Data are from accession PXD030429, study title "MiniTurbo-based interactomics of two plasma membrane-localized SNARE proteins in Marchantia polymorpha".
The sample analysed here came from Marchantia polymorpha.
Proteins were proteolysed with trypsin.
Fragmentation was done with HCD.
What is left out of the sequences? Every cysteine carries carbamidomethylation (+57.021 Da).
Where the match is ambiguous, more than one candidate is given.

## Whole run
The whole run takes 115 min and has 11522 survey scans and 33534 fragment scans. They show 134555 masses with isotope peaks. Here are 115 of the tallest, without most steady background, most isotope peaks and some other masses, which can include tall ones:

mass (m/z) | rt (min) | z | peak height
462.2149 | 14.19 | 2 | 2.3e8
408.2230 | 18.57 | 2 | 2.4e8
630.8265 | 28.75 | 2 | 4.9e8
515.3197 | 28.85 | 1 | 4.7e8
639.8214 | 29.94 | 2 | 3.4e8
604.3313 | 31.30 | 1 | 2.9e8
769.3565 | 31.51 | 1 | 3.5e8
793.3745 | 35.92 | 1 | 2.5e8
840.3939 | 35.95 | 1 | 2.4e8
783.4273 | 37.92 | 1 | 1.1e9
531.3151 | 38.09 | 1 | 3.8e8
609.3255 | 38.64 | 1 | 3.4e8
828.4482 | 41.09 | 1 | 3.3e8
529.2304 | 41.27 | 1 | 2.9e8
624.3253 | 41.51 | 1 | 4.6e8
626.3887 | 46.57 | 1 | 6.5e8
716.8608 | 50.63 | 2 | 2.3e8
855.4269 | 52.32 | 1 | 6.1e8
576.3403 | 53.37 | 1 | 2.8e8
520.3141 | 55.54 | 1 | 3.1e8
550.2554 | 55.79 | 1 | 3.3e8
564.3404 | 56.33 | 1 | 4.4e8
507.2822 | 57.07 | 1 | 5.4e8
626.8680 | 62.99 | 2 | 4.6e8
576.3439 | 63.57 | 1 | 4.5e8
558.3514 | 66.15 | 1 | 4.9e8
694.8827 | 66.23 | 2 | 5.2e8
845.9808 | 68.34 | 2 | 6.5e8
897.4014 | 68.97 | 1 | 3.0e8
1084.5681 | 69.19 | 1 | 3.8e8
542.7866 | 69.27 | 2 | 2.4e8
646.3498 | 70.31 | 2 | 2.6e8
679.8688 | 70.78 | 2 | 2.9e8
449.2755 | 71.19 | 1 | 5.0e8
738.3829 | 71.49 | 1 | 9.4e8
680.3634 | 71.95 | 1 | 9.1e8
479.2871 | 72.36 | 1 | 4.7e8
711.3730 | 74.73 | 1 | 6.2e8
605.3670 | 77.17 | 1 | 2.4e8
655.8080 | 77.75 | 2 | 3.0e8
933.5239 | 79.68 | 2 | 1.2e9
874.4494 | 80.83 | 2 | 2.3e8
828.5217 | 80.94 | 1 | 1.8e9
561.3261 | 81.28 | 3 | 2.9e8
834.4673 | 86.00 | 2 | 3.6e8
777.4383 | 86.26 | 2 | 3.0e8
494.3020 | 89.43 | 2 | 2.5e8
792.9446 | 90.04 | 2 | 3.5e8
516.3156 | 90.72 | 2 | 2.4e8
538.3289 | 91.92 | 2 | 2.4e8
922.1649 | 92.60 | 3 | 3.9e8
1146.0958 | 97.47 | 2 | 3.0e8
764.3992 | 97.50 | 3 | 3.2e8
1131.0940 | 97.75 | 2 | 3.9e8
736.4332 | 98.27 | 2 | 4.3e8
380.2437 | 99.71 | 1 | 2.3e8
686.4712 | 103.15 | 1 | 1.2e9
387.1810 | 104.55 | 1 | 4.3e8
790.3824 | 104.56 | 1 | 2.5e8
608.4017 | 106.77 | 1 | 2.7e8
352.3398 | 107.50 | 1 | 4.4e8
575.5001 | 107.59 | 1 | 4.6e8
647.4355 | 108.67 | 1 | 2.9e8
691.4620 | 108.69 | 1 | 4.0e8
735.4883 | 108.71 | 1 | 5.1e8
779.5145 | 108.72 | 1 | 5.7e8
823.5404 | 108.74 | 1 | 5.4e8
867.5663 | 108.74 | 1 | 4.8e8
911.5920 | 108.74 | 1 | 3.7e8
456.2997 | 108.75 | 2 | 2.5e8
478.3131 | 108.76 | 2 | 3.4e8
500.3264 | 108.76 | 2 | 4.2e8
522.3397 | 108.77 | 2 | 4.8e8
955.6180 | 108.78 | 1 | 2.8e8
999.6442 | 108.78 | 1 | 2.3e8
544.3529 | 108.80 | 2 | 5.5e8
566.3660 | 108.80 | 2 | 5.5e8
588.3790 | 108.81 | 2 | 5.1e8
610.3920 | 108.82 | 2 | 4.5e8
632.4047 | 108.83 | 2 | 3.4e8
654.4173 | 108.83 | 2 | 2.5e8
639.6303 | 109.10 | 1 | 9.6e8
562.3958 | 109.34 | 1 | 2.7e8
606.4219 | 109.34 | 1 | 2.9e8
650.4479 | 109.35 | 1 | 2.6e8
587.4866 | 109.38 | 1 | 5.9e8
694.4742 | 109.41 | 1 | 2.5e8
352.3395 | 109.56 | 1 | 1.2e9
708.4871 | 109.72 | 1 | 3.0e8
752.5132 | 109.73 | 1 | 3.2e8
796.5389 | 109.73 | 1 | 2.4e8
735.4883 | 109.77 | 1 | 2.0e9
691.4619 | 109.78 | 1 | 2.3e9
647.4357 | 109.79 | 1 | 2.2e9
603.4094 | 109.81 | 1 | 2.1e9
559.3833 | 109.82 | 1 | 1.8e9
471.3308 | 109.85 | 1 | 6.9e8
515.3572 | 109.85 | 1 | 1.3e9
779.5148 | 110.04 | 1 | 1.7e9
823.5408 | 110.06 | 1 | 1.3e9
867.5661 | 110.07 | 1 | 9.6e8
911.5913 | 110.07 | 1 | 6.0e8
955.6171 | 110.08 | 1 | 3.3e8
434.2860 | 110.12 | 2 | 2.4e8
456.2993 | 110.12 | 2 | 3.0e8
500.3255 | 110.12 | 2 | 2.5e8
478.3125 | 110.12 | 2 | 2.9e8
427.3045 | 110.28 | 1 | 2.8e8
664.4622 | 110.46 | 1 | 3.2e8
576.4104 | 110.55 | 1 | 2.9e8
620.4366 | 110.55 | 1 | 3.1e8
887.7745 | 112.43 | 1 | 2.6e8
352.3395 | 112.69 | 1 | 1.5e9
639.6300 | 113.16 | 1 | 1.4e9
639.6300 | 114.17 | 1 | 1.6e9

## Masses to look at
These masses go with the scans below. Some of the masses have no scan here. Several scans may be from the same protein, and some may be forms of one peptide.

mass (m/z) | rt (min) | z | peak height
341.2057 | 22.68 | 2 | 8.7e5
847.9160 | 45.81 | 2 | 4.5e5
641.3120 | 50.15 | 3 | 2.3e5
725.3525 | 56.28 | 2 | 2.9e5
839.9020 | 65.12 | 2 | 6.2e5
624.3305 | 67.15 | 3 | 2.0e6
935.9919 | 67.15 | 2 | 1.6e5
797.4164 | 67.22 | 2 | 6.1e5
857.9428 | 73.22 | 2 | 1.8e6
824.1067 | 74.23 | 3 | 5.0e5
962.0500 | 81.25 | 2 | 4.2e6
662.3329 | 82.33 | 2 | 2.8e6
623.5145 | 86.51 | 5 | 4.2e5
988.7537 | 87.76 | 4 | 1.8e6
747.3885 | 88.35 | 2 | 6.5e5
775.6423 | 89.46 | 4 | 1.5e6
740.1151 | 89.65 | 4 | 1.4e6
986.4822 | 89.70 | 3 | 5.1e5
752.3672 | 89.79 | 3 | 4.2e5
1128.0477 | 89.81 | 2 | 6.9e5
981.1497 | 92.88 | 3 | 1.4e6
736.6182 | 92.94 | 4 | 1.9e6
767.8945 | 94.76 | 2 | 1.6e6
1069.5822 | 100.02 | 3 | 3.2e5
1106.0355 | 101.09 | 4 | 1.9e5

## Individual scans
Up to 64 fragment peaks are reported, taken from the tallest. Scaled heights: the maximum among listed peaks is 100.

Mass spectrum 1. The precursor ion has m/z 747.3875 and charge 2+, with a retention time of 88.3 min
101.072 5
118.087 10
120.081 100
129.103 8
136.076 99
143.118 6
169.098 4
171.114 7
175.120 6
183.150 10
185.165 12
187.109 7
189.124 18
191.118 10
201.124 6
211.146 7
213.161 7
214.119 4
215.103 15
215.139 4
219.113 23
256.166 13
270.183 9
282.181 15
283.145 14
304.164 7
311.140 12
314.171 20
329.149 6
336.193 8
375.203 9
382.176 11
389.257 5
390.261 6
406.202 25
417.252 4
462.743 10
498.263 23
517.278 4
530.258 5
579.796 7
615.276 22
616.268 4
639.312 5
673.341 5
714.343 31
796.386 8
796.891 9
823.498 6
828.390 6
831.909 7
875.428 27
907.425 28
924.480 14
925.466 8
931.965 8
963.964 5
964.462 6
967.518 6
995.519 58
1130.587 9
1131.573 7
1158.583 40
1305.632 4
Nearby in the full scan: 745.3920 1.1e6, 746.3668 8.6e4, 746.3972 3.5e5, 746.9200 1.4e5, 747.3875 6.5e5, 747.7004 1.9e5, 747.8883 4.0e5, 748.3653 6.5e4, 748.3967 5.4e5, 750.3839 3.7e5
ID: IRDDDVPLAYFAV (confidence 99%)
From: mitochondrial processing peptidase (AXG93_3873s1270, A0A176VI01)
Assignments: y1 at 118.087 | imm. F at 120.081 | imm. Y at 136.076 | y2-H2O at 171.114 | int(PL-CO) at 183.150 | int(DV-CO) at 187.109 | y2 at 189.124 | int(FA-CO) at 191.118 | int(PL) at 211.146 | int(DV) at 215.103 | int(FA) at 219.113 | int(PLA) at 282.181 | int(YF-CO) at 283.145 | int(YF) at 311.140 | y3 at 336.193 | int(AYF) at 382.176 | b7++ at 406.202 | b8++ at 462.743 | b9++ at 498.263 | b10++ at 579.796 | b5 at 615.276 | b6 at 714.343 | b8 at 924.480 | a9 at 967.518 | b9 at 995.519 | a10 at 1130.587 | b10 at 1158.583

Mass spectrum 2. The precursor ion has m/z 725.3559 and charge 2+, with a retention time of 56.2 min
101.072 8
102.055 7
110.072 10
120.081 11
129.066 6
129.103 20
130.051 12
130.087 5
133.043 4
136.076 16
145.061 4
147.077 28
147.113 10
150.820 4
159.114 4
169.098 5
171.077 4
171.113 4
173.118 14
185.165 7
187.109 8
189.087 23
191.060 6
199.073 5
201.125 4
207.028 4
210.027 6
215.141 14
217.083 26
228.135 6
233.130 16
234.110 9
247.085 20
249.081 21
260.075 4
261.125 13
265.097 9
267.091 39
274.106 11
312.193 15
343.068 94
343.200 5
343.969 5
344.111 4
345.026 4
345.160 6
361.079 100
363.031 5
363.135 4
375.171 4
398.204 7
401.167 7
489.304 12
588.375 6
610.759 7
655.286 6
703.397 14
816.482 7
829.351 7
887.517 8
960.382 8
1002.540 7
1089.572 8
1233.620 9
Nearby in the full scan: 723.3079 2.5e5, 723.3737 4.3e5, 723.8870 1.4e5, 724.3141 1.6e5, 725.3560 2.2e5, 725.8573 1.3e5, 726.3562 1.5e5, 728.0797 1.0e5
ID: SEGSSDAIDVGTALK (confidence 99%)
From: S1 motif domain-containing protein (Mp_4g07550, A0AAF6B7G6)
Assignments: imm. E at 102.055 | y1-H2O at 129.103 | y1-NH3 at 130.087 | y1 at 147.113 | a2 at 189.087 | b2-H2O at 199.073 | b2 at 217.083 | b3 at 274.106 | y7-H2O++ at 343.200 | y5 at 489.304 | y6 at 588.375 | y7 at 703.397 | y8 at 816.482 | y9 at 887.517 | y10 at 1002.540 | y11 at 1089.572 | y13 at 1233.620

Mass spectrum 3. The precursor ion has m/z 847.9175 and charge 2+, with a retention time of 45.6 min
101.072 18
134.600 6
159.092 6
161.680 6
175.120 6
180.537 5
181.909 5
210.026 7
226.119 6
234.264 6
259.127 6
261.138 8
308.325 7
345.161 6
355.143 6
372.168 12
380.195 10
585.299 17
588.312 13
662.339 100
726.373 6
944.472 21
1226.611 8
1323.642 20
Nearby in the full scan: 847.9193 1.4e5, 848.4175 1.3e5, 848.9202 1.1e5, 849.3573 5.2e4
ID: WGQPGPGAGPTTPGTGTR (confidence 90%)
From: C2H2-type domain-containing protein (AXG93_509s1280, A0A176WC35)
Assignments: imm. Q at 101.072 | imm. W at 159.092 | y1 at 175.120 | int(QP) at 226.119 | b3-NH3 at 355.143 | b3 at 372.168 | int(QPGP) at 380.195 | y13++ at 585.299 | y6 at 588.312 | y15++ at 662.339 | y16++ at 726.373 | y10 at 944.472 | y14 at 1226.611 | y15 at 1323.642

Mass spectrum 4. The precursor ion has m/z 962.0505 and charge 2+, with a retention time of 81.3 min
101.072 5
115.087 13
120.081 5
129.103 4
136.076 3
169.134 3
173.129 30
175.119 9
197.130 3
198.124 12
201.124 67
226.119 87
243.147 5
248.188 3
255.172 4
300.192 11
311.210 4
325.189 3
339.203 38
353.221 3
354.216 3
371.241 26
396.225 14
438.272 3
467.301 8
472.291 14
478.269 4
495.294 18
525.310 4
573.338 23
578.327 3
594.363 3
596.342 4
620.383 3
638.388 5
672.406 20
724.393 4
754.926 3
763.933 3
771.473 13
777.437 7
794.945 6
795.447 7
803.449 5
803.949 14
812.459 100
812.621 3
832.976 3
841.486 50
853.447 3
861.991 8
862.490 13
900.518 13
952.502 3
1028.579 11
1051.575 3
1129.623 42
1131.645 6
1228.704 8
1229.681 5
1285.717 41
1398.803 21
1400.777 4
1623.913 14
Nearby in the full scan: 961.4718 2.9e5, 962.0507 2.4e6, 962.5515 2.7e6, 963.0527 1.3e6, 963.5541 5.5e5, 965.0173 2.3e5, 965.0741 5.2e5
ID: SIVPQLGVTQEVVTTPVR (confidence 99%)
From: Fe2OG dioxygenase domain-containing protein (Mp_1g21480, A0AAF6ASQ2)
Assignments: imm. Q at 101.072 | int(VP-CO) at 169.134 | a2 at 173.129 | y1 at 175.119 | int(VP) at 197.130 | int(PQ-CO) at 198.124 | b2 at 201.124 | int(PQ) at 226.119 | b3 at 300.192 | int(VPQ) at 325.189 | int(PQL) at 339.203 | y3-NH3 at 354.216 | y3 at 371.241 | int(PQLG) at 396.225 | int(IVPQ) at 438.272 | y4 at 472.291 | int(PQLGV) at 495.294 | b5 at 525.310 | y5 at 573.338 | int(PQLGVT) at 596.342 | b6-H2O at 620.383 | b6 at 638.388 | y6 at 672.406 | y14-H2O++ at 754.926 | y14++ at 763.933 | y7 at 771.473 | y15-H2O++ at 803.449 | y15-NH3++ at 803.949 | y15++ at 812.459 | y16++ at 861.991 | y16++ M+1 at 862.490 | y8 at 900.518 | y9 at 1028.579 | y10 at 1129.623 | y11 at 1228.704 | y12 at 1285.717 | y13 at 1398.803 | y15 at 1623.913

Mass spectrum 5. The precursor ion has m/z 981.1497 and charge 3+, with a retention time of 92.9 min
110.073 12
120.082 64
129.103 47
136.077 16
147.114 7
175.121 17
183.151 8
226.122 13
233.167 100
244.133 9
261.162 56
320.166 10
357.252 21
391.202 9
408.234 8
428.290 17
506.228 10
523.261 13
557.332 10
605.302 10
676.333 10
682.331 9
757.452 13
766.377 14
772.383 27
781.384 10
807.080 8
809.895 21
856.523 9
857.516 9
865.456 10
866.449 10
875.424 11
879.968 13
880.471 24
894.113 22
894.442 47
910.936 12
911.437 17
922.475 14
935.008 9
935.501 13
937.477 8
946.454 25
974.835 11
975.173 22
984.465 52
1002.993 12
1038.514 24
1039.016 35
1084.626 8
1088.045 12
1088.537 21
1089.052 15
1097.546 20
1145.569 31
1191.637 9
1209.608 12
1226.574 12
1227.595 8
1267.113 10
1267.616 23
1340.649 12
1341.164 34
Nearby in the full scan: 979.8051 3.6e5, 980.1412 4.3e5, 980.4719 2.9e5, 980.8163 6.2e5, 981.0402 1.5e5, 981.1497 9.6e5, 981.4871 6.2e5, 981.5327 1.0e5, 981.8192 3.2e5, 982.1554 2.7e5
ID: FIFDKDVAIAAMGPTHELPDYTWFR via the M+1 peak (confidence 99%)
From: mitochondrial processing peptidase (AXG93_3873s1270, A0A176VI01)
Assignments: imm. H at 110.073 | imm. F at 120.082 | imm. Y at 136.077 | y1 at 175.121 | a2 at 233.167 | int(DK) at 244.133 | b2 at 261.162 | int(FDK) at 391.202 | b3 at 408.234 | int(FDKD) at 506.228 | b4 at 523.261 | y10++ at 682.331 | b6 at 766.377 | y5 at 772.383 | y12++ at 781.384 | y13++ at 809.895 | b7 at 865.456 | y14++ at 875.424 | y23+++ at 894.113 | y23+++ M+1 at 894.442 | y15++ at 910.936 | y15++ M+1 at 911.437 | b17++ at 922.475 | y16++ at 946.454 | precursor-H2O+++ at 974.835 | precursor-H2O+++ M+1 at 975.173 | y7 at 984.465 | y17++ at 1002.993 | y18++ at 1038.514 | y18++ M+1 at 1039.016 | y19++ at 1088.045 | y8 at 1097.546 | y20++ at 1145.569 | b11 at 1191.637 | y21++ at 1209.608 | y9 at 1226.574 | y22++ at 1267.113 | y22++ M+1 at 1267.616 | y23++ at 1340.649

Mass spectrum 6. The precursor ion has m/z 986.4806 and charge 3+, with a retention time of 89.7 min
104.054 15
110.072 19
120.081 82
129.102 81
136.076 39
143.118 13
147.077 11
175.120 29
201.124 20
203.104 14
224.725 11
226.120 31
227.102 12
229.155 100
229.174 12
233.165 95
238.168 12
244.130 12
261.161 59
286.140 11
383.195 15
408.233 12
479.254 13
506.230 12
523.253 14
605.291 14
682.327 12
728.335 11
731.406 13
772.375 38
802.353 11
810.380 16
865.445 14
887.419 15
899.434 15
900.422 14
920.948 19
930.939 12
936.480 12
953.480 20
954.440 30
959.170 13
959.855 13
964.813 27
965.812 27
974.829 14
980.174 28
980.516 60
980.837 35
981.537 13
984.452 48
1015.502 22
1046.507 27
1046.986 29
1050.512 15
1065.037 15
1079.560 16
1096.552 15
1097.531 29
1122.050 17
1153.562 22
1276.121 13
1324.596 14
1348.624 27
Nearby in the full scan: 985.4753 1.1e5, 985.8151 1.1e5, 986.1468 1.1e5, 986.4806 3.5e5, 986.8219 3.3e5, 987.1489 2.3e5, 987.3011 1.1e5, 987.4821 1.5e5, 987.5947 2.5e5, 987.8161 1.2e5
ID: FIFDKDVAIAAM(+15.99)GPTHELPDYTWFR via the M+1 peak (confidence 99%)
From: mitochondrial processing peptidase (AXG93_3873s1270, A0A176VI01)
Assignments: imm. M at 104.054 | imm. H at 110.072 | imm. F at 120.081 | imm. Y at 136.076 | y1 at 175.120 | a2 at 233.165 | int(DK) at 244.130 | b2 at 261.161 | int(DVA) at 286.140 | b3 at 408.233 | b4 at 523.253 | y9-NH3++ at 605.291 | y10++ at 682.327 | y5 at 772.375 | b7 at 865.445 | y6 at 887.419 | y23+++ at 899.434 | b8 at 936.480 | y16++ at 954.440 | precursor-CH4SO+++ at 964.813 | y7 at 984.452 | y18++ at 1046.507 | y8 at 1097.531 | y20++ at 1153.562 | y23++ at 1348.624

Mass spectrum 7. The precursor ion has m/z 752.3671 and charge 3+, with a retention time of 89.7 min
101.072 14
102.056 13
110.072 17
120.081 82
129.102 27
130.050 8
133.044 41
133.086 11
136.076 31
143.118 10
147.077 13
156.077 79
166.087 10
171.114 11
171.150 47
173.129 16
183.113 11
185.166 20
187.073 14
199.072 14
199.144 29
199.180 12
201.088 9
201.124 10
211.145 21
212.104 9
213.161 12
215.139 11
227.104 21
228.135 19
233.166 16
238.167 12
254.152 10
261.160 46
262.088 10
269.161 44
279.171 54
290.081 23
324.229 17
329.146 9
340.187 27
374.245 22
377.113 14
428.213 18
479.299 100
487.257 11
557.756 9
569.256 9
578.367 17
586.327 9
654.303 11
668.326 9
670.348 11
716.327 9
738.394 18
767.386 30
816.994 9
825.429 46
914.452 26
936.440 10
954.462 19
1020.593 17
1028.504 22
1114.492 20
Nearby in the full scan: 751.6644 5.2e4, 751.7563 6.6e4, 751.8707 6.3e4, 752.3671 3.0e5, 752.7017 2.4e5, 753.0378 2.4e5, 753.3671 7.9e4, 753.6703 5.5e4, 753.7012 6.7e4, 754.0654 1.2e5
ID: VVNDPELFGGLCESCVPILH (confidence 99%)
From: Fe2OG dioxygenase domain-containing protein (Mp_1g21480, A0AAF6ASQ2)
Assignments: imm. E at 102.056 | imm. H at 110.072 | imm. F at 120.081 | imm. C(cam) at 133.044 | int(GL-CO) at 143.118 | y1 at 156.077 | int(GL) at 171.114 | a2 at 171.150 | b2 at 199.144 | int(PI) at 211.145 | int(PE) at 227.104 | int(GGL) at 228.135 | int(LF-CO) at 233.166 | int(LF) at 261.160 | y2 at 269.161 | int(CE) at 290.081 | int(PIL) at 324.229 | int(VND) at 329.146 | int(PEL) at 340.187 | int(CES) at 377.113 | b4 at 428.213 | y4 at 479.299 | int(PELF) at 487.257 | y9++ at 557.756 | y5 at 578.367 | b6 at 654.303 | y6 at 738.394 | b7 at 767.386 | y7 at 825.429 | b8 at 914.452 | y8 at 954.462 | b10 at 1028.504 | y9 at 1114.492

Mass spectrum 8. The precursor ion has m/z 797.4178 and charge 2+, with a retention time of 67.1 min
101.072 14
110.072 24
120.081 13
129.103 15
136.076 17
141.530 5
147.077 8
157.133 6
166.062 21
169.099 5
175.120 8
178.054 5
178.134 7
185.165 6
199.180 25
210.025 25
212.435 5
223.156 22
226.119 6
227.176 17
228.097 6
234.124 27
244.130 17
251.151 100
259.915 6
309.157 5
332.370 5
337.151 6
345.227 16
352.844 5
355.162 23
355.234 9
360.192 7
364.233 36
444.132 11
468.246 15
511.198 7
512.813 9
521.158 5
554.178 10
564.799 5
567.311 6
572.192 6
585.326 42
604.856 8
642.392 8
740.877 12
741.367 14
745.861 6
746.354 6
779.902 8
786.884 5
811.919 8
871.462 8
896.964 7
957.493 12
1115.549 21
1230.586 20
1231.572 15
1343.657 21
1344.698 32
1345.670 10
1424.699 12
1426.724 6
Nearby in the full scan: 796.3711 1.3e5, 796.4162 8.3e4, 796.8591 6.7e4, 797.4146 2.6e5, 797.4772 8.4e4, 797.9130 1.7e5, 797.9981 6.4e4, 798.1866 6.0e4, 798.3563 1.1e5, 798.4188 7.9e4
ID: LHLDGTSPIAEDIGR (confidence 99%)
From: mitochondrial processing peptidase (AXG93_3873s1270, A0A176VI01)
Assignments: imm. H at 110.072 | y1 at 175.120 | a2 at 223.156 | b2 at 251.151 | y3 at 345.227 | b3 at 364.233 | y14++ at 740.877 | y9 at 957.493 | y11 at 1115.549 | y12 at 1230.586 | b12-H2O at 1231.572 | y13 at 1343.657 | b13-H2O at 1344.698

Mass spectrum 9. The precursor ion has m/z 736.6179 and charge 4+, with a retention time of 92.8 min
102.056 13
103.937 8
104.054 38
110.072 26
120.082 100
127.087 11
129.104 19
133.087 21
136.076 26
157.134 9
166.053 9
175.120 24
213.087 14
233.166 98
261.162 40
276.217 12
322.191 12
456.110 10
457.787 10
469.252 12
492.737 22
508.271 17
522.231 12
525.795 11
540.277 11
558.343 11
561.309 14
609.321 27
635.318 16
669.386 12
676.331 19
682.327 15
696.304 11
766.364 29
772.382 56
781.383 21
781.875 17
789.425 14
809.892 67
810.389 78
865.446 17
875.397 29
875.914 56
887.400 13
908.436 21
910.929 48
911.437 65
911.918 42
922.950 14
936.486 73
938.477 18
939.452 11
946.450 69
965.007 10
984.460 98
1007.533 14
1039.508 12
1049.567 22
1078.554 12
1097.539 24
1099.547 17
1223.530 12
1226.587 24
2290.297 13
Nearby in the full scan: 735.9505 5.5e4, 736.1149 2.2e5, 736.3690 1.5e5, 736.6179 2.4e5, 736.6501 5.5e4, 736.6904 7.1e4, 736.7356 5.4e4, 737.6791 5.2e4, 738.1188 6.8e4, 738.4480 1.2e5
ID: FIFDKDVAIAAMGPTHELPDYTWFR via the M+3 peak (confidence 99%)
From: mitochondrial processing peptidase (AXG93_3873s1270, A0A176VI01)
Assignments: imm. E at 102.056 | imm. M at 104.054 | imm. H at 110.072 | imm. F at 120.082 | imm. Y at 136.076 | y1 at 175.120 | int(PD) at 213.087 | a2 at 233.166 | b2 at 261.162 | y2 at 322.191 | y7++ at 492.737 | y3 at 508.271 | y8-H2O++ at 540.277 | y4 at 609.321 | y10++ at 682.327 | b6 at 766.364 | y5 at 772.382 | y12++ at 781.383 | y13++ at 809.892 | y13++ M+1 at 810.389 | b7 at 865.446 | y14++ at 875.397 | y6 at 887.400 | y15++ at 910.929 | y15++ M+1 at 911.437 | b8 at 936.486 | y16++ at 946.450 | y7 at 984.460 | b9 at 1049.567 | y8 at 1097.539 | y9 at 1226.587

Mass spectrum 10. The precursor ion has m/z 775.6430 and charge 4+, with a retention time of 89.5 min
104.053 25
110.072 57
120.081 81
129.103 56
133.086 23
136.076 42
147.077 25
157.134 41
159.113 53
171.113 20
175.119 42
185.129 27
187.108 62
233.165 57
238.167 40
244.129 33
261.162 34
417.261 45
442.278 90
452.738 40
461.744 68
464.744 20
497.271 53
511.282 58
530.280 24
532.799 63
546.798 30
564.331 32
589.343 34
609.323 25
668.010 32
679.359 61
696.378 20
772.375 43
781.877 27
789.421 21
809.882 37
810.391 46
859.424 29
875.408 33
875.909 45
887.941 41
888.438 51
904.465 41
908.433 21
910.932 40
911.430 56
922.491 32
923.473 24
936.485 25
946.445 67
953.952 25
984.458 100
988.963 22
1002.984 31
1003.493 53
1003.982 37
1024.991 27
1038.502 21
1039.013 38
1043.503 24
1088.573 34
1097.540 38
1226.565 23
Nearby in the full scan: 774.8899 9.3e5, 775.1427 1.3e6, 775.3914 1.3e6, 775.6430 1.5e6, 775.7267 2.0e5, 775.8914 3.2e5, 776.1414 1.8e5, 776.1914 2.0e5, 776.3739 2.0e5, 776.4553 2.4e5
ID: RFIFDKDVAIAAMGPTHELPDYTWFR via the M+3 peak (confidence 99%)
From: mitochondrial processing peptidase (AXG93_3873s1270, A0A176VI01)
Assignments: imm. M at 104.053 | imm. H at 110.072 | imm. F at 120.081 | imm. Y at 136.076 | int(AI-CO) at 157.134 | int(VA) at 171.113 | y1 at 175.119 | int(AI) at 185.129 | int(FI-CO) at 233.165 | int(DK) at 244.129 | int(FI) at 261.162 | b3 at 417.261 | b7-H2O++ at 452.738 | b7++ at 461.744 | b8++ at 511.282 | b9++ at 546.798 | b4 at 564.331 | y4 at 609.323 | b5 at 679.359 | y5 at 772.375 | y13++ at 809.882 | y13++ M+1 at 810.391 | y14++ at 875.408 | y14++ M+1 at 875.909 | b7-H2O at 904.465 | y15++ at 910.932 | y15++ M+1 at 911.430 | b7 at 922.491 | y16++ at 946.445 | y7 at 984.458 | y17++ at 1002.984 | y17++ M+1 at 1003.493 | y18++ at 1038.502 | y18++ M+1 at 1039.013 | y8 at 1097.540 | y9 at 1226.565

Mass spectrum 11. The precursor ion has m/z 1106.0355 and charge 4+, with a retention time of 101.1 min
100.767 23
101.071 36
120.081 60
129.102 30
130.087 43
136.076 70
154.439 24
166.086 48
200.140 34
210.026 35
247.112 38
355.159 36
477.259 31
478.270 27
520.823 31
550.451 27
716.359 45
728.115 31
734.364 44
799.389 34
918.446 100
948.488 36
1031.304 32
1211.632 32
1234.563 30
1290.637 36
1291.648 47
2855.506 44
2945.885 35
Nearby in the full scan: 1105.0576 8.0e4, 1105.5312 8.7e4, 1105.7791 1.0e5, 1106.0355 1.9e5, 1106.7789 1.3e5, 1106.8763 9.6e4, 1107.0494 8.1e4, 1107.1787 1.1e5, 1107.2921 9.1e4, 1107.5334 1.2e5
ID: no reliable match

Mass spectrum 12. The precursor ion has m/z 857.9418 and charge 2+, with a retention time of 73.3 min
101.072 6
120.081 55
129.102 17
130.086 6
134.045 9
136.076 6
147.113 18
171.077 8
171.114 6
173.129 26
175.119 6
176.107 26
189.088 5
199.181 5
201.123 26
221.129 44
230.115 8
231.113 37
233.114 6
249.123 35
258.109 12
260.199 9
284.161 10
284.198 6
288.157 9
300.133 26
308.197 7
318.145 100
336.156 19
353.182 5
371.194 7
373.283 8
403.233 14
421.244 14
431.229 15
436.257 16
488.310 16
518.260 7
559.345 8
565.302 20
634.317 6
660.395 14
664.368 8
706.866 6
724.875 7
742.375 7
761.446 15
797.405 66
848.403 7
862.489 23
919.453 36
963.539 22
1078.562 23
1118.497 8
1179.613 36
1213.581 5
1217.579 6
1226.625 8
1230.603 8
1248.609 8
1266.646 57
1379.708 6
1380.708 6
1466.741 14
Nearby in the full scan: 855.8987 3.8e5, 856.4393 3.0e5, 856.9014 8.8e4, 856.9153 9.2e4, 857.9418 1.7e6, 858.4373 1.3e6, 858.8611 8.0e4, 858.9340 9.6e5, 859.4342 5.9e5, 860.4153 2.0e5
ID: FTSLSTDTTTTADLIK (confidence 99%)
From: mitochondrial processing peptidase (AXG93_3873s1270, A0A176VI01)
Assignments: imm. F at 120.081 | y1-H2O at 129.102 | y1-NH3 at 130.086 | y1 at 147.113 | int(TS-H2O) at 171.077 | int(SL-CO) at 173.129 | int(TS) at 189.088 | int(SL) at 201.123 | a2 at 221.129 | b2-H2O at 231.113 | b2 at 249.123 | y2 at 260.199 | int(SLS) at 288.157 | b3-H2O at 318.145 | b3 at 336.156 | y3 at 373.283 | b4-H2O at 431.229 | y4 at 488.310 | b5-H2O at 518.260 | y5 at 559.345 | y6 at 660.395 | y14-H2O++ at 724.875 | y7 at 761.446 | y8 at 862.489 | y9 at 963.539 | y10 at 1078.562 | y11 at 1179.613 | y12 at 1266.646

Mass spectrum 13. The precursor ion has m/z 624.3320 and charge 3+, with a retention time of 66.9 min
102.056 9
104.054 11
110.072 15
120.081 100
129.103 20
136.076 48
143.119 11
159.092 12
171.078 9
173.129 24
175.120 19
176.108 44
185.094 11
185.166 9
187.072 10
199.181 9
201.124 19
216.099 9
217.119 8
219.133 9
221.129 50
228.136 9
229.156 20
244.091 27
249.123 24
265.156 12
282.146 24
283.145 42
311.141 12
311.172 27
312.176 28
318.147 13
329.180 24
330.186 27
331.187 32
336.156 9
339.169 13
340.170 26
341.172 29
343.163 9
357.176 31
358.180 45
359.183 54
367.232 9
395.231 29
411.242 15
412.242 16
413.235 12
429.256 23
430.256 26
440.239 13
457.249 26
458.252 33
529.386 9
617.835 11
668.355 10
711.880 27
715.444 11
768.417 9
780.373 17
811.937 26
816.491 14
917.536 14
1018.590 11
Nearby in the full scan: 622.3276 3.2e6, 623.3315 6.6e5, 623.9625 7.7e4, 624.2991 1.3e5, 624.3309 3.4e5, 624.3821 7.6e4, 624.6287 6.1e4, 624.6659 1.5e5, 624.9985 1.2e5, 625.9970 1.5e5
Against scan 12, this peptide measures about 156.11 Da heavier. The peaks in common include that scan's b2 and b3. Shifted by that mass: scan 12's y3 to 529.386 (y4 here), y5 to 715.444 (y6 here), y6 to 816.491 (y7 here), y7 to 917.536 (y8 here), y8 to 1018.590 (y9 here).
ID: FTSLSTDTTTTADLIKR (confidence 99%)
From: mitochondrial processing peptidase (AXG93_3873s1270, A0A176VI01)
Assignments: imm. F at 120.081 | y1 at 175.120 | a2 at 221.129 | b2 at 249.123 | b3-H2O at 318.147 | b3 at 336.156 | y4 at 529.386 | y11++ at 617.835 | y12++ at 668.355 | y13++ at 711.880 | y6 at 715.444 | y14++ at 768.417 | y15++ at 811.937 | y7 at 816.491 | y8 at 917.536 | y9 at 1018.590

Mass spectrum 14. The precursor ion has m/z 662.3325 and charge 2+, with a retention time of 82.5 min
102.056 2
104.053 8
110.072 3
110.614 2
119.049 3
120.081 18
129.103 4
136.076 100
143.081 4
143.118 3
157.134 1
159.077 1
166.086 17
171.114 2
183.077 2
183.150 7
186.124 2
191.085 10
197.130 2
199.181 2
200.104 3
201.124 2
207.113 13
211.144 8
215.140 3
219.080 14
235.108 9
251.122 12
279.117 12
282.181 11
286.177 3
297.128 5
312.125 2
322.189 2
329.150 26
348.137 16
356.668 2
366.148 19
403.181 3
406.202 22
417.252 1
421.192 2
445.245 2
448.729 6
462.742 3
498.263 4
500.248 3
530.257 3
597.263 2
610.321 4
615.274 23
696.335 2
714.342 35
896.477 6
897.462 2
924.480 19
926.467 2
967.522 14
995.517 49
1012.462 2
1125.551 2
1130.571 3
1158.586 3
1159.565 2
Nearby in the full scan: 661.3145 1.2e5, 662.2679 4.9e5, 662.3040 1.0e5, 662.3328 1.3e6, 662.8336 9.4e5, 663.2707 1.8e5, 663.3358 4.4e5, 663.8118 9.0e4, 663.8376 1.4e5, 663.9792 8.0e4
Compared with scan 1, this peptide measures about 170.11 Da lighter. Shared peaks include that scan's b5, b6, b7++, b8, b8++, b9, b9++ and b10. Moved by the same mass: scan 1's y3 to 166.086 (y1 here).
ID: IRDDDVPLAYF (confidence 99%)
From: mitochondrial processing peptidase (AXG93_3873s1270, A0A176VI01)
Assignments: imm. F at 120.081 | imm. Y at 136.076 | y1 at 166.086 | int(PL-CO) at 183.150 | int(VP) at 197.130 | int(AY-CO) at 207.113 | int(PL) at 211.144 | int(AY) at 235.108 | int(PLA) at 282.181 | y2 at 329.150 | b7++ at 406.202 | int(PLAY) at 445.245 | b8++ at 462.742 | b9++ at 498.263 | b4 at 500.248 | b5-H2O at 597.263 | y5 at 610.321 | b5 at 615.274 | b6-H2O at 696.335 | b6 at 714.342 | b8 at 924.480 | a9 at 967.522 | b9 at 995.517 | b10 at 1158.586

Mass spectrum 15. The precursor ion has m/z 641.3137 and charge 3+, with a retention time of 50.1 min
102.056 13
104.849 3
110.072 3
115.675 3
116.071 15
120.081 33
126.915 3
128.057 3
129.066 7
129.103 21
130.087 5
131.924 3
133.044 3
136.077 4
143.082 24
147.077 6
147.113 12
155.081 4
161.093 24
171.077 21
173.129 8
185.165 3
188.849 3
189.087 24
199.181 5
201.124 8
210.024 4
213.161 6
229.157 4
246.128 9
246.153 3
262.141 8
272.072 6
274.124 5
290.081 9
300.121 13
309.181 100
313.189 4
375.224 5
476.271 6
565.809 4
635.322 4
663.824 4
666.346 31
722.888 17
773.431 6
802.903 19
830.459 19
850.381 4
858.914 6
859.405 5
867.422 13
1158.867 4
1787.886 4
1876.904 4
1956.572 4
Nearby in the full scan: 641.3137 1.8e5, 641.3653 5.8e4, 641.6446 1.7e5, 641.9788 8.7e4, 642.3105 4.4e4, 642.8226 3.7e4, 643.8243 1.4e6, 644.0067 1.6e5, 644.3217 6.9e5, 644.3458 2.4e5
ID: STECISNDGKGPSLTLDK (confidence 99%)
From: Fe2OG dioxygenase domain-containing protein (Mp_1g21480, A0AAF6ASQ2)
Assignments: imm. E at 102.056 | y1-H2O at 129.103 | y1-NH3 at 130.087 | imm. C(cam) at 133.044 | y1 at 147.113 | a2 at 161.093 | b2-H2O at 171.077 | b2 at 189.087 | y2 at 262.141 | b3-H2O at 300.121 | y3 at 375.224 | y4 at 476.271 | y11++ at 565.809 | y13++ at 666.346 | y14++ at 722.888 | y7 at 773.431 | y15++ at 802.903 | y8 at 830.459 | y16-NH3++ at 858.914 | y16++ at 867.422

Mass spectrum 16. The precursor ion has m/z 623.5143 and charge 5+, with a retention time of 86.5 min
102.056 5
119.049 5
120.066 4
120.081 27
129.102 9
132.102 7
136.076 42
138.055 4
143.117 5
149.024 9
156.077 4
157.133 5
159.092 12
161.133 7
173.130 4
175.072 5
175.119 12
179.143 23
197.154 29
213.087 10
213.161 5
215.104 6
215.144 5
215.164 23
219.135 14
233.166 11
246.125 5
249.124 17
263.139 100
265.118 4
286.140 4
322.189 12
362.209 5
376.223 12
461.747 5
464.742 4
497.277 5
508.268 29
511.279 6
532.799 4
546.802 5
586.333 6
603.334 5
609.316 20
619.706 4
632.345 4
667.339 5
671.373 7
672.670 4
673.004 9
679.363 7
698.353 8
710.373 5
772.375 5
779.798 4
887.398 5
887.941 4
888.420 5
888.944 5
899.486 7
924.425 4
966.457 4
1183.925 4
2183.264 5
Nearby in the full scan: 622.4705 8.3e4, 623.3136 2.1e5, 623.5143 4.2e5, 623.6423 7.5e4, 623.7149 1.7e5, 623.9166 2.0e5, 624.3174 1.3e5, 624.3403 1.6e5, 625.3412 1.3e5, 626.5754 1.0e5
ID: RFIFDKDVAIAAM(+15.99)GPTHELPDYTWFR via the M+1 peak (confidence 99%)
From: mitochondrial processing peptidase (AXG93_3873s1270, A0A176VI01)
Assignments: imm. E at 102.056 | imm. F at 120.081 | imm. Y at 136.076 | imm. W at 159.092 | y1 at 175.119 | y3-NH3++ at 246.125 | int(DVA) at 286.140 | y2 at 322.189 | b7++ at 461.747 | y3 at 508.268 | b8++ at 511.279 | b9++ at 546.802 | b10++ at 603.334 | y4 at 609.316 | precursor-H2O^5 at 619.706 | b18+++ at 672.670 | b18+++ M+1 at 673.004 | b5 at 679.363 | b19+++ at 710.373 | y5 at 772.375 | y6 at 887.398 | y7-H2O at 966.457

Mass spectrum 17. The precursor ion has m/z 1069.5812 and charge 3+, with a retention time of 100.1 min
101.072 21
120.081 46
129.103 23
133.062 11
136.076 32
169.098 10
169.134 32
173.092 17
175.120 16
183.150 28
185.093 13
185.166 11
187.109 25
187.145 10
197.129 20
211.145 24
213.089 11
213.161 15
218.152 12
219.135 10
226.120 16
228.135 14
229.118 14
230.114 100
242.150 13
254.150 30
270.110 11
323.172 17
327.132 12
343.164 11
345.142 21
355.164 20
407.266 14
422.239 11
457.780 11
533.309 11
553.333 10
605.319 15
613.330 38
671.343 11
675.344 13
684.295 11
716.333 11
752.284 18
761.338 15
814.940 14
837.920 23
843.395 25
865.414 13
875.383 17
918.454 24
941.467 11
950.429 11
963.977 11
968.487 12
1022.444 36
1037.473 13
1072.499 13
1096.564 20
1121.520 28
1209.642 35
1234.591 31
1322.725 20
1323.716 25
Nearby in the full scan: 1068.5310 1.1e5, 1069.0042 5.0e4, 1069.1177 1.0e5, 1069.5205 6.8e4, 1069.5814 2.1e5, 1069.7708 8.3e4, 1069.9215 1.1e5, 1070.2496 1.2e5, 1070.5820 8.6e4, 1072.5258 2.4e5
ID: IIGPGEFDGPLLIPLPVGSVLVFNGNGADEAK via the M+1 peak (confidence 90%)
From: Fe2OG dioxygenase domain-containing protein (Mp_1g21480, A0AAF6ASQ2)
Assignments: imm. F at 120.081 | y1-H2O at 129.103 | y2 at 218.152 | int(PVG) at 254.150 | int(PLPV) at 407.266 | int(PVGSVL) at 553.333 | y8 at 761.338 | y9 at 875.383 | y10 at 1022.444 | b11 at 1096.564 | y11 at 1121.520 | b12 at 1209.642 | y12 at 1234.591 | b13 at 1322.725

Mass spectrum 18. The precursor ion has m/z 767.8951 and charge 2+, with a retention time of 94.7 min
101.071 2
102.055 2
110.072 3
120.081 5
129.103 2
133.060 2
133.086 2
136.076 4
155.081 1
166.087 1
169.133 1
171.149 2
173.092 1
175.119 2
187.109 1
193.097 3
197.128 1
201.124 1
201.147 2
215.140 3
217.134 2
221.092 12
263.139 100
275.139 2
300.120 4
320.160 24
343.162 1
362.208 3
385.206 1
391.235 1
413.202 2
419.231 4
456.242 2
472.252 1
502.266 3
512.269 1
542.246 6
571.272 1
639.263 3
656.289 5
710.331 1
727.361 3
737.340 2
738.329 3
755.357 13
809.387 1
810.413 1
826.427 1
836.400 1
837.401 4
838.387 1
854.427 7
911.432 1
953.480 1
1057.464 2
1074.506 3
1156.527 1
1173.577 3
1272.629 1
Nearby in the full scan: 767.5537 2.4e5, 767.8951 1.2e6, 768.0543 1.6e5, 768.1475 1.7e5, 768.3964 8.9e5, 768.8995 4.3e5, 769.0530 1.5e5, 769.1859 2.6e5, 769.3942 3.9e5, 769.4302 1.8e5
ID: GYVVPSDLENVVPF (confidence 99%)
From: Fe2OG dioxygenase domain-containing protein (Mp_1g21480, A0AAF6ASQ2)
Assignments: imm. E at 102.055 | imm. F at 120.081 | imm. Y at 136.076 | y1 at 166.087 | int(VP-CO) at 169.133 | a2 at 193.097 | int(VP) at 197.128 | b2 at 221.092 | y2 at 263.139 | int(PSD) at 300.120 | b3 at 320.160 | int(ENV) at 343.162 | y3 at 362.208 | a4 at 391.235 | int(PSDL) at 413.202 | b4 at 419.231 | int(LENV) at 456.242 | int(PSDLE) at 542.246 | int(PSDLEN) at 656.289 | b10 at 1074.506 | b11 at 1173.577

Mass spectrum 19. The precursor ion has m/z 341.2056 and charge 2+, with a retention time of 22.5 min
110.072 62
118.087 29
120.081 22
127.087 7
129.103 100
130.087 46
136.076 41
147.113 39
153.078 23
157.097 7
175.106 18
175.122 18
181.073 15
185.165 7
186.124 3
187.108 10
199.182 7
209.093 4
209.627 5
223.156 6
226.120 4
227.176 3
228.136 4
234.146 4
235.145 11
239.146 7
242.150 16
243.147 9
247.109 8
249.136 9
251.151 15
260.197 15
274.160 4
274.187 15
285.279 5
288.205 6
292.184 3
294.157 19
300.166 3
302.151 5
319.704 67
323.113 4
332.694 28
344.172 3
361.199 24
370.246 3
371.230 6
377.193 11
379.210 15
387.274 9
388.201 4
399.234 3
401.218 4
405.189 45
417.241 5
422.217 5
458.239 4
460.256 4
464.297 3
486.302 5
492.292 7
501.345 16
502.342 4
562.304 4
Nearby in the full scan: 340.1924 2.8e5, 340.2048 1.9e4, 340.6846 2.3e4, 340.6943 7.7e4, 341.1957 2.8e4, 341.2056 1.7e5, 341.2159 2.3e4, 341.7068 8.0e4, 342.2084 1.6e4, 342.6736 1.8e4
ID: no confident match

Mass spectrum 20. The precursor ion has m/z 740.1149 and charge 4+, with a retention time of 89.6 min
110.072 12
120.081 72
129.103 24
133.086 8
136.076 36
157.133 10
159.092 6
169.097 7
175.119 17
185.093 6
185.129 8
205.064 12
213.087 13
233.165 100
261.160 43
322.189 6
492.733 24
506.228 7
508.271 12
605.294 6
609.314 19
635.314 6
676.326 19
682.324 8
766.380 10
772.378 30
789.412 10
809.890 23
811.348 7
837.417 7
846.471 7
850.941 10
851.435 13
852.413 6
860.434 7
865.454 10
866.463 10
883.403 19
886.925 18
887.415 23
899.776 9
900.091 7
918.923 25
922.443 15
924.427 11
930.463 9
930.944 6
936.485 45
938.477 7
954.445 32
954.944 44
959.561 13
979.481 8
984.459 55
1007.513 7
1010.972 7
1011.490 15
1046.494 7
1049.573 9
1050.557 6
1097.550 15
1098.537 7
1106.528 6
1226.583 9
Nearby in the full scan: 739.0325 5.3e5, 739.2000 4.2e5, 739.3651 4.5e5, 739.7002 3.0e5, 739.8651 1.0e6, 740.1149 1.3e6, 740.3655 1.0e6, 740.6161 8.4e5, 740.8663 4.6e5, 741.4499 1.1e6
ID: FIFDKDVAIAAM(+15.99)GPTHELPDYTWFR via the M+1 peak (confidence 99%)
From: mitochondrial processing peptidase (AXG93_3873s1270, A0A176VI01)
Assignments: imm. H at 110.072 | imm. F at 120.081 | imm. Y at 136.076 | int(AI-CO) at 157.133 | imm. W at 159.092 | y1 at 175.119 | int(PD-CO) at 185.093 | int(AI) at 185.129 | int(M(+15.99)G) at 205.064 | int(PD) at 213.087 | a2 at 233.165 | b2 at 261.160 | y2 at 322.189 | y7++ at 492.733 | int(FDKD) at 506.228 | y3 at 508.271 | y9-NH3++ at 605.294 | y4 at 609.314 | y10++ at 682.324 | b6 at 766.380 | y5 at 772.378 | y13++ at 809.890 | b7 at 865.454 | b7 M+1 at 866.463 | y14++ at 883.403 | y15-CH4SO++ at 886.925 | y6 at 887.415 | y15++ at 918.923 | y16-CH4SO++ at 922.443 | b17++ at 930.463 | b8 at 936.485 | y16++ at 954.445 | y16++ M+1 at 954.944 | y7 at 984.459 | y17++ at 1010.972 | y18++ at 1046.494 | b9 at 1049.573 | y8 at 1097.550 | y9 at 1226.583

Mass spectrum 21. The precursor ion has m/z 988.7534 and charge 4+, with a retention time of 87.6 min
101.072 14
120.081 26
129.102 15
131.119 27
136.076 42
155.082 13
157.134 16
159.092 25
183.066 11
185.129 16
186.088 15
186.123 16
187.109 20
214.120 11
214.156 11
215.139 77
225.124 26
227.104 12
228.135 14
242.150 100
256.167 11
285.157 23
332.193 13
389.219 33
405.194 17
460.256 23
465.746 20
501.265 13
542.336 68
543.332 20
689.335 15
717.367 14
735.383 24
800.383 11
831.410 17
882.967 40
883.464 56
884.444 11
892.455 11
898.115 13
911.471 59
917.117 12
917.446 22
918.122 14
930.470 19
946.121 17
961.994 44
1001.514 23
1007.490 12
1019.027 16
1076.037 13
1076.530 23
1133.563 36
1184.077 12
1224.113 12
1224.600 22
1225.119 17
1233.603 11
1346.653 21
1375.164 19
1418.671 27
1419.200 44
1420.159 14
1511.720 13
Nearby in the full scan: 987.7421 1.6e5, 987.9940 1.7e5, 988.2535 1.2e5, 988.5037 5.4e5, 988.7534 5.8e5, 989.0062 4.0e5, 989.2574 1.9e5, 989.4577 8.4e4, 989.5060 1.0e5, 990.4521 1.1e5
ID: IQFAWANVAISGPETVDDLTGPPTPGKSDEAKDPIQGK via the M+2 peak (confidence 99%)
From: Fe2OG dioxygenase domain-containing protein (Mp_1g21480, A0AAF6ASQ2)
Assignments: imm. Q at 101.072 | imm. F at 120.081 | y1-H2O at 129.102 | int(GP) at 155.082 | int(AI-CO) at 157.134 | imm. W at 159.092 | int(AI) at 185.129 | y2-H2O at 186.123 | y2-NH3 at 187.109 | a2 at 214.156 | int(LT) at 215.139 | b2-NH3 at 225.124 | b2 at 242.150 | y3 at 332.193 | b3 at 389.219 | b4 at 460.256 | y5 at 542.336 | b6 at 717.367 | y14++ at 735.383 | b7 at 831.410 | y17++ at 882.967 | y17++ M+1 at 883.464 | y26+++ at 898.115 | y18++ at 911.471 | y27+++ at 917.117 | y27+++ M+1 at 917.446 | b8 at 930.470 | y28+++ at 946.121 | y19++ at 961.994 | b9 at 1001.514 | y30+++ at 1007.490 | y21++ at 1076.037 | y21++ M+1 at 1076.530 | y22++ at 1133.563 | y24-H2O++ at 1224.600 | y24-NH3++ at 1225.119 | y24++ at 1233.603 | y26++ at 1346.653 | y27++ at 1375.164 | y28++ at 1418.671

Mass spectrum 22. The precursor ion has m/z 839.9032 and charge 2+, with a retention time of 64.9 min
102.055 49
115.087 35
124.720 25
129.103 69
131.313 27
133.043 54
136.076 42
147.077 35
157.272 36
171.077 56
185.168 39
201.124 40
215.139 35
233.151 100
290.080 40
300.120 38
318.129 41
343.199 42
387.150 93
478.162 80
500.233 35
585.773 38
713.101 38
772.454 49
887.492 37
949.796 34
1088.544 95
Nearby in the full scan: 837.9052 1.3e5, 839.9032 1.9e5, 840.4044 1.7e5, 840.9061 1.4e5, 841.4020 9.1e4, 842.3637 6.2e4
ID: STECISNDGKGPSLTL (confidence 90%)
From: Fe2OG dioxygenase domain-containing protein (Mp_1g21480, A0AAF6ASQ2)
Assignments: imm. E at 102.055 | imm. C(cam) at 133.043 | b2-H2O at 171.077 | int(IS) at 201.124 | y2-H2O at 215.139 | y2 at 233.151 | int(EC) at 290.080 | b3-H2O at 300.120 | b3 at 318.129 | b4 at 478.162 | y8 at 772.454 | y9 at 887.492 | y11 at 1088.544

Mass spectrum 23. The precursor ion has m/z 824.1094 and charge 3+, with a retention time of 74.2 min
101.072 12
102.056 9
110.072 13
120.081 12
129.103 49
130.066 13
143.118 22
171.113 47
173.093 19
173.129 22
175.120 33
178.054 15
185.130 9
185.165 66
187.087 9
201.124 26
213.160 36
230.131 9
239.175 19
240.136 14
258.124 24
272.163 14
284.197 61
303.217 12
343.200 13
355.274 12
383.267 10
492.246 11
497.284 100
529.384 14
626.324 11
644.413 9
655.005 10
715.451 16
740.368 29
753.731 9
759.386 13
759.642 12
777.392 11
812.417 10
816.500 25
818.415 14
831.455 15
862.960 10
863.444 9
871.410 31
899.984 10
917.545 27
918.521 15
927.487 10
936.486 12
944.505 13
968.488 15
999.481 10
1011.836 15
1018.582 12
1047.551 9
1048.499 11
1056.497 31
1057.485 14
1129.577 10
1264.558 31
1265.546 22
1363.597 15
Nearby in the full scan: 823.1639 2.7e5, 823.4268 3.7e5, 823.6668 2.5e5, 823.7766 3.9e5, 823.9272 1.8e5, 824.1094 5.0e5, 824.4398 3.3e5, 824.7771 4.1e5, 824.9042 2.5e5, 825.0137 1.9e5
ID: LVEEKFTSLSTDTTTTADLIKR via the M+1 peak (confidence 90%)
From: mitochondrial processing peptidase (AXG93_3873s1270, A0A176VI01)
Assignments: imm. E at 102.056 | imm. F at 120.081 | y1 at 175.120 | a2 at 185.165 | b2 at 213.160 | y2 at 303.217 | int(LIK) at 355.274 | y4 at 529.384 | y5 at 644.413 | y6 at 715.451 | y7 at 816.500 | b15-H2O++ at 818.415 | y8 at 917.545 | y17-NH3++ at 927.487 | y9 at 1018.582

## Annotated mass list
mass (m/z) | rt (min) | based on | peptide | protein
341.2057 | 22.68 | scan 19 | unknown | -
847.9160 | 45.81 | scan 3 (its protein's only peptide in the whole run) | WGQPGPGAGPTTPGTGTR | C2H2-type domain-containing protein (A0A176WC35) (rests on one peptide)
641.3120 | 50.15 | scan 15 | STECISNDGKGPSLTLDK | Fe2OG dioxygenase domain-containing protein (A0AAF6ASQ2)
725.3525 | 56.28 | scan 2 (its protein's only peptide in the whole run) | SEGSSDAIDVGTALK | S1 motif domain-containing protein (A0AAF6B7G6) (rests on one peptide)
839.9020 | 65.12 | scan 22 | STECISNDGKGPSLTL | Fe2OG dioxygenase domain-containing protein (A0AAF6ASQ2)
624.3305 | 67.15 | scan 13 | FTSLSTDTTTTADLIKR | mitochondrial processing peptidase (A0A176VI01)
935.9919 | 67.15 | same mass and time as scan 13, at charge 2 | FTSLSTDTTTTADLIKR | mitochondrial processing peptidase (A0A176VI01)
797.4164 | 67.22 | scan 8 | LHLDGTSPIAEDIGR | mitochondrial processing peptidase (A0A176VI01)
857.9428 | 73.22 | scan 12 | FTSLSTDTTTTADLIK | mitochondrial processing peptidase (A0A176VI01)
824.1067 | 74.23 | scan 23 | LVEEKFTSLSTDTTTTADLIKR via the M+1 peak | mitochondrial processing peptidase (A0A176VI01)
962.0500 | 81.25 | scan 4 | SIVPQLGVTQEVVTTPVR | Fe2OG dioxygenase domain-containing protein (A0AAF6ASQ2)
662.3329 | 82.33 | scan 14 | IRDDDVPLAYF | mitochondrial processing peptidase (A0A176VI01)
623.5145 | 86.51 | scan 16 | RFIFDKDVAIAAM(+15.99)GPTHELPDYTWFR via the M+1 peak | mitochondrial processing peptidase (A0A176VI01)
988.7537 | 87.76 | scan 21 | IQFAWANVAISGPETVDDLTGPPTPGKSDEAKDPIQGK via the M+2 peak | Fe2OG dioxygenase domain-containing protein (A0AAF6ASQ2)
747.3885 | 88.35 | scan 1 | IRDDDVPLAYFAV | mitochondrial processing peptidase (A0A176VI01)
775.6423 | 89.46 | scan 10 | RFIFDKDVAIAAMGPTHELPDYTWFR via the M+3 peak | mitochondrial processing peptidase (A0A176VI01)
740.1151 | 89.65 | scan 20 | FIFDKDVAIAAM(+15.99)GPTHELPDYTWFR via the M+1 peak | mitochondrial processing peptidase (A0A176VI01)
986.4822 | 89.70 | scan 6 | FIFDKDVAIAAM(+15.99)GPTHELPDYTWFR via the M+1 peak | mitochondrial processing peptidase (A0A176VI01)
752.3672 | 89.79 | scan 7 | VVNDPELFGGLCESCVPILH | Fe2OG dioxygenase domain-containing protein (A0AAF6ASQ2)
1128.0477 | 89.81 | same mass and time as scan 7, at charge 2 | VVNDPELFGGLCESCVPILH | Fe2OG dioxygenase domain-containing protein (A0AAF6ASQ2)
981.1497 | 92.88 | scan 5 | FIFDKDVAIAAMGPTHELPDYTWFR via the M+1 peak | mitochondrial processing peptidase (A0A176VI01)
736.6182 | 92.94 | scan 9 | FIFDKDVAIAAMGPTHELPDYTWFR via the M+3 peak | mitochondrial processing peptidase (A0A176VI01)
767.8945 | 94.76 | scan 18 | GYVVPSDLENVVPF | Fe2OG dioxygenase domain-containing protein (A0AAF6ASQ2)
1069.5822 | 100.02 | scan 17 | IIGPGEFDGPLLIPLPVGSVLVFNGNGADEAK via the M+1 peak | Fe2OG dioxygenase domain-containing protein (A0AAF6ASQ2)
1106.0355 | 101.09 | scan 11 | unknown | -

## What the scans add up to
- Scans 1, 5, 6, 8, 9, 10, 12, 13, 14, 16, 20 and 23: 8 peptides of mitochondrial processing peptidase (AXG93_3873s1270, A0A176VI01). These scans cover residues 256-277, 289-301, 413-427 and 459-484 of its 492 residues.
- Scans 4, 7, 15, 17, 18, 21 and 22: 7 peptides of Fe2OG dioxygenase domain-containing protein (Mp_1g21480, A0AAF6ASQ2). These scans cover residues 34-53, 76-93, 136-153, 160-197, 382-413 and 439-452 of its 452 residues.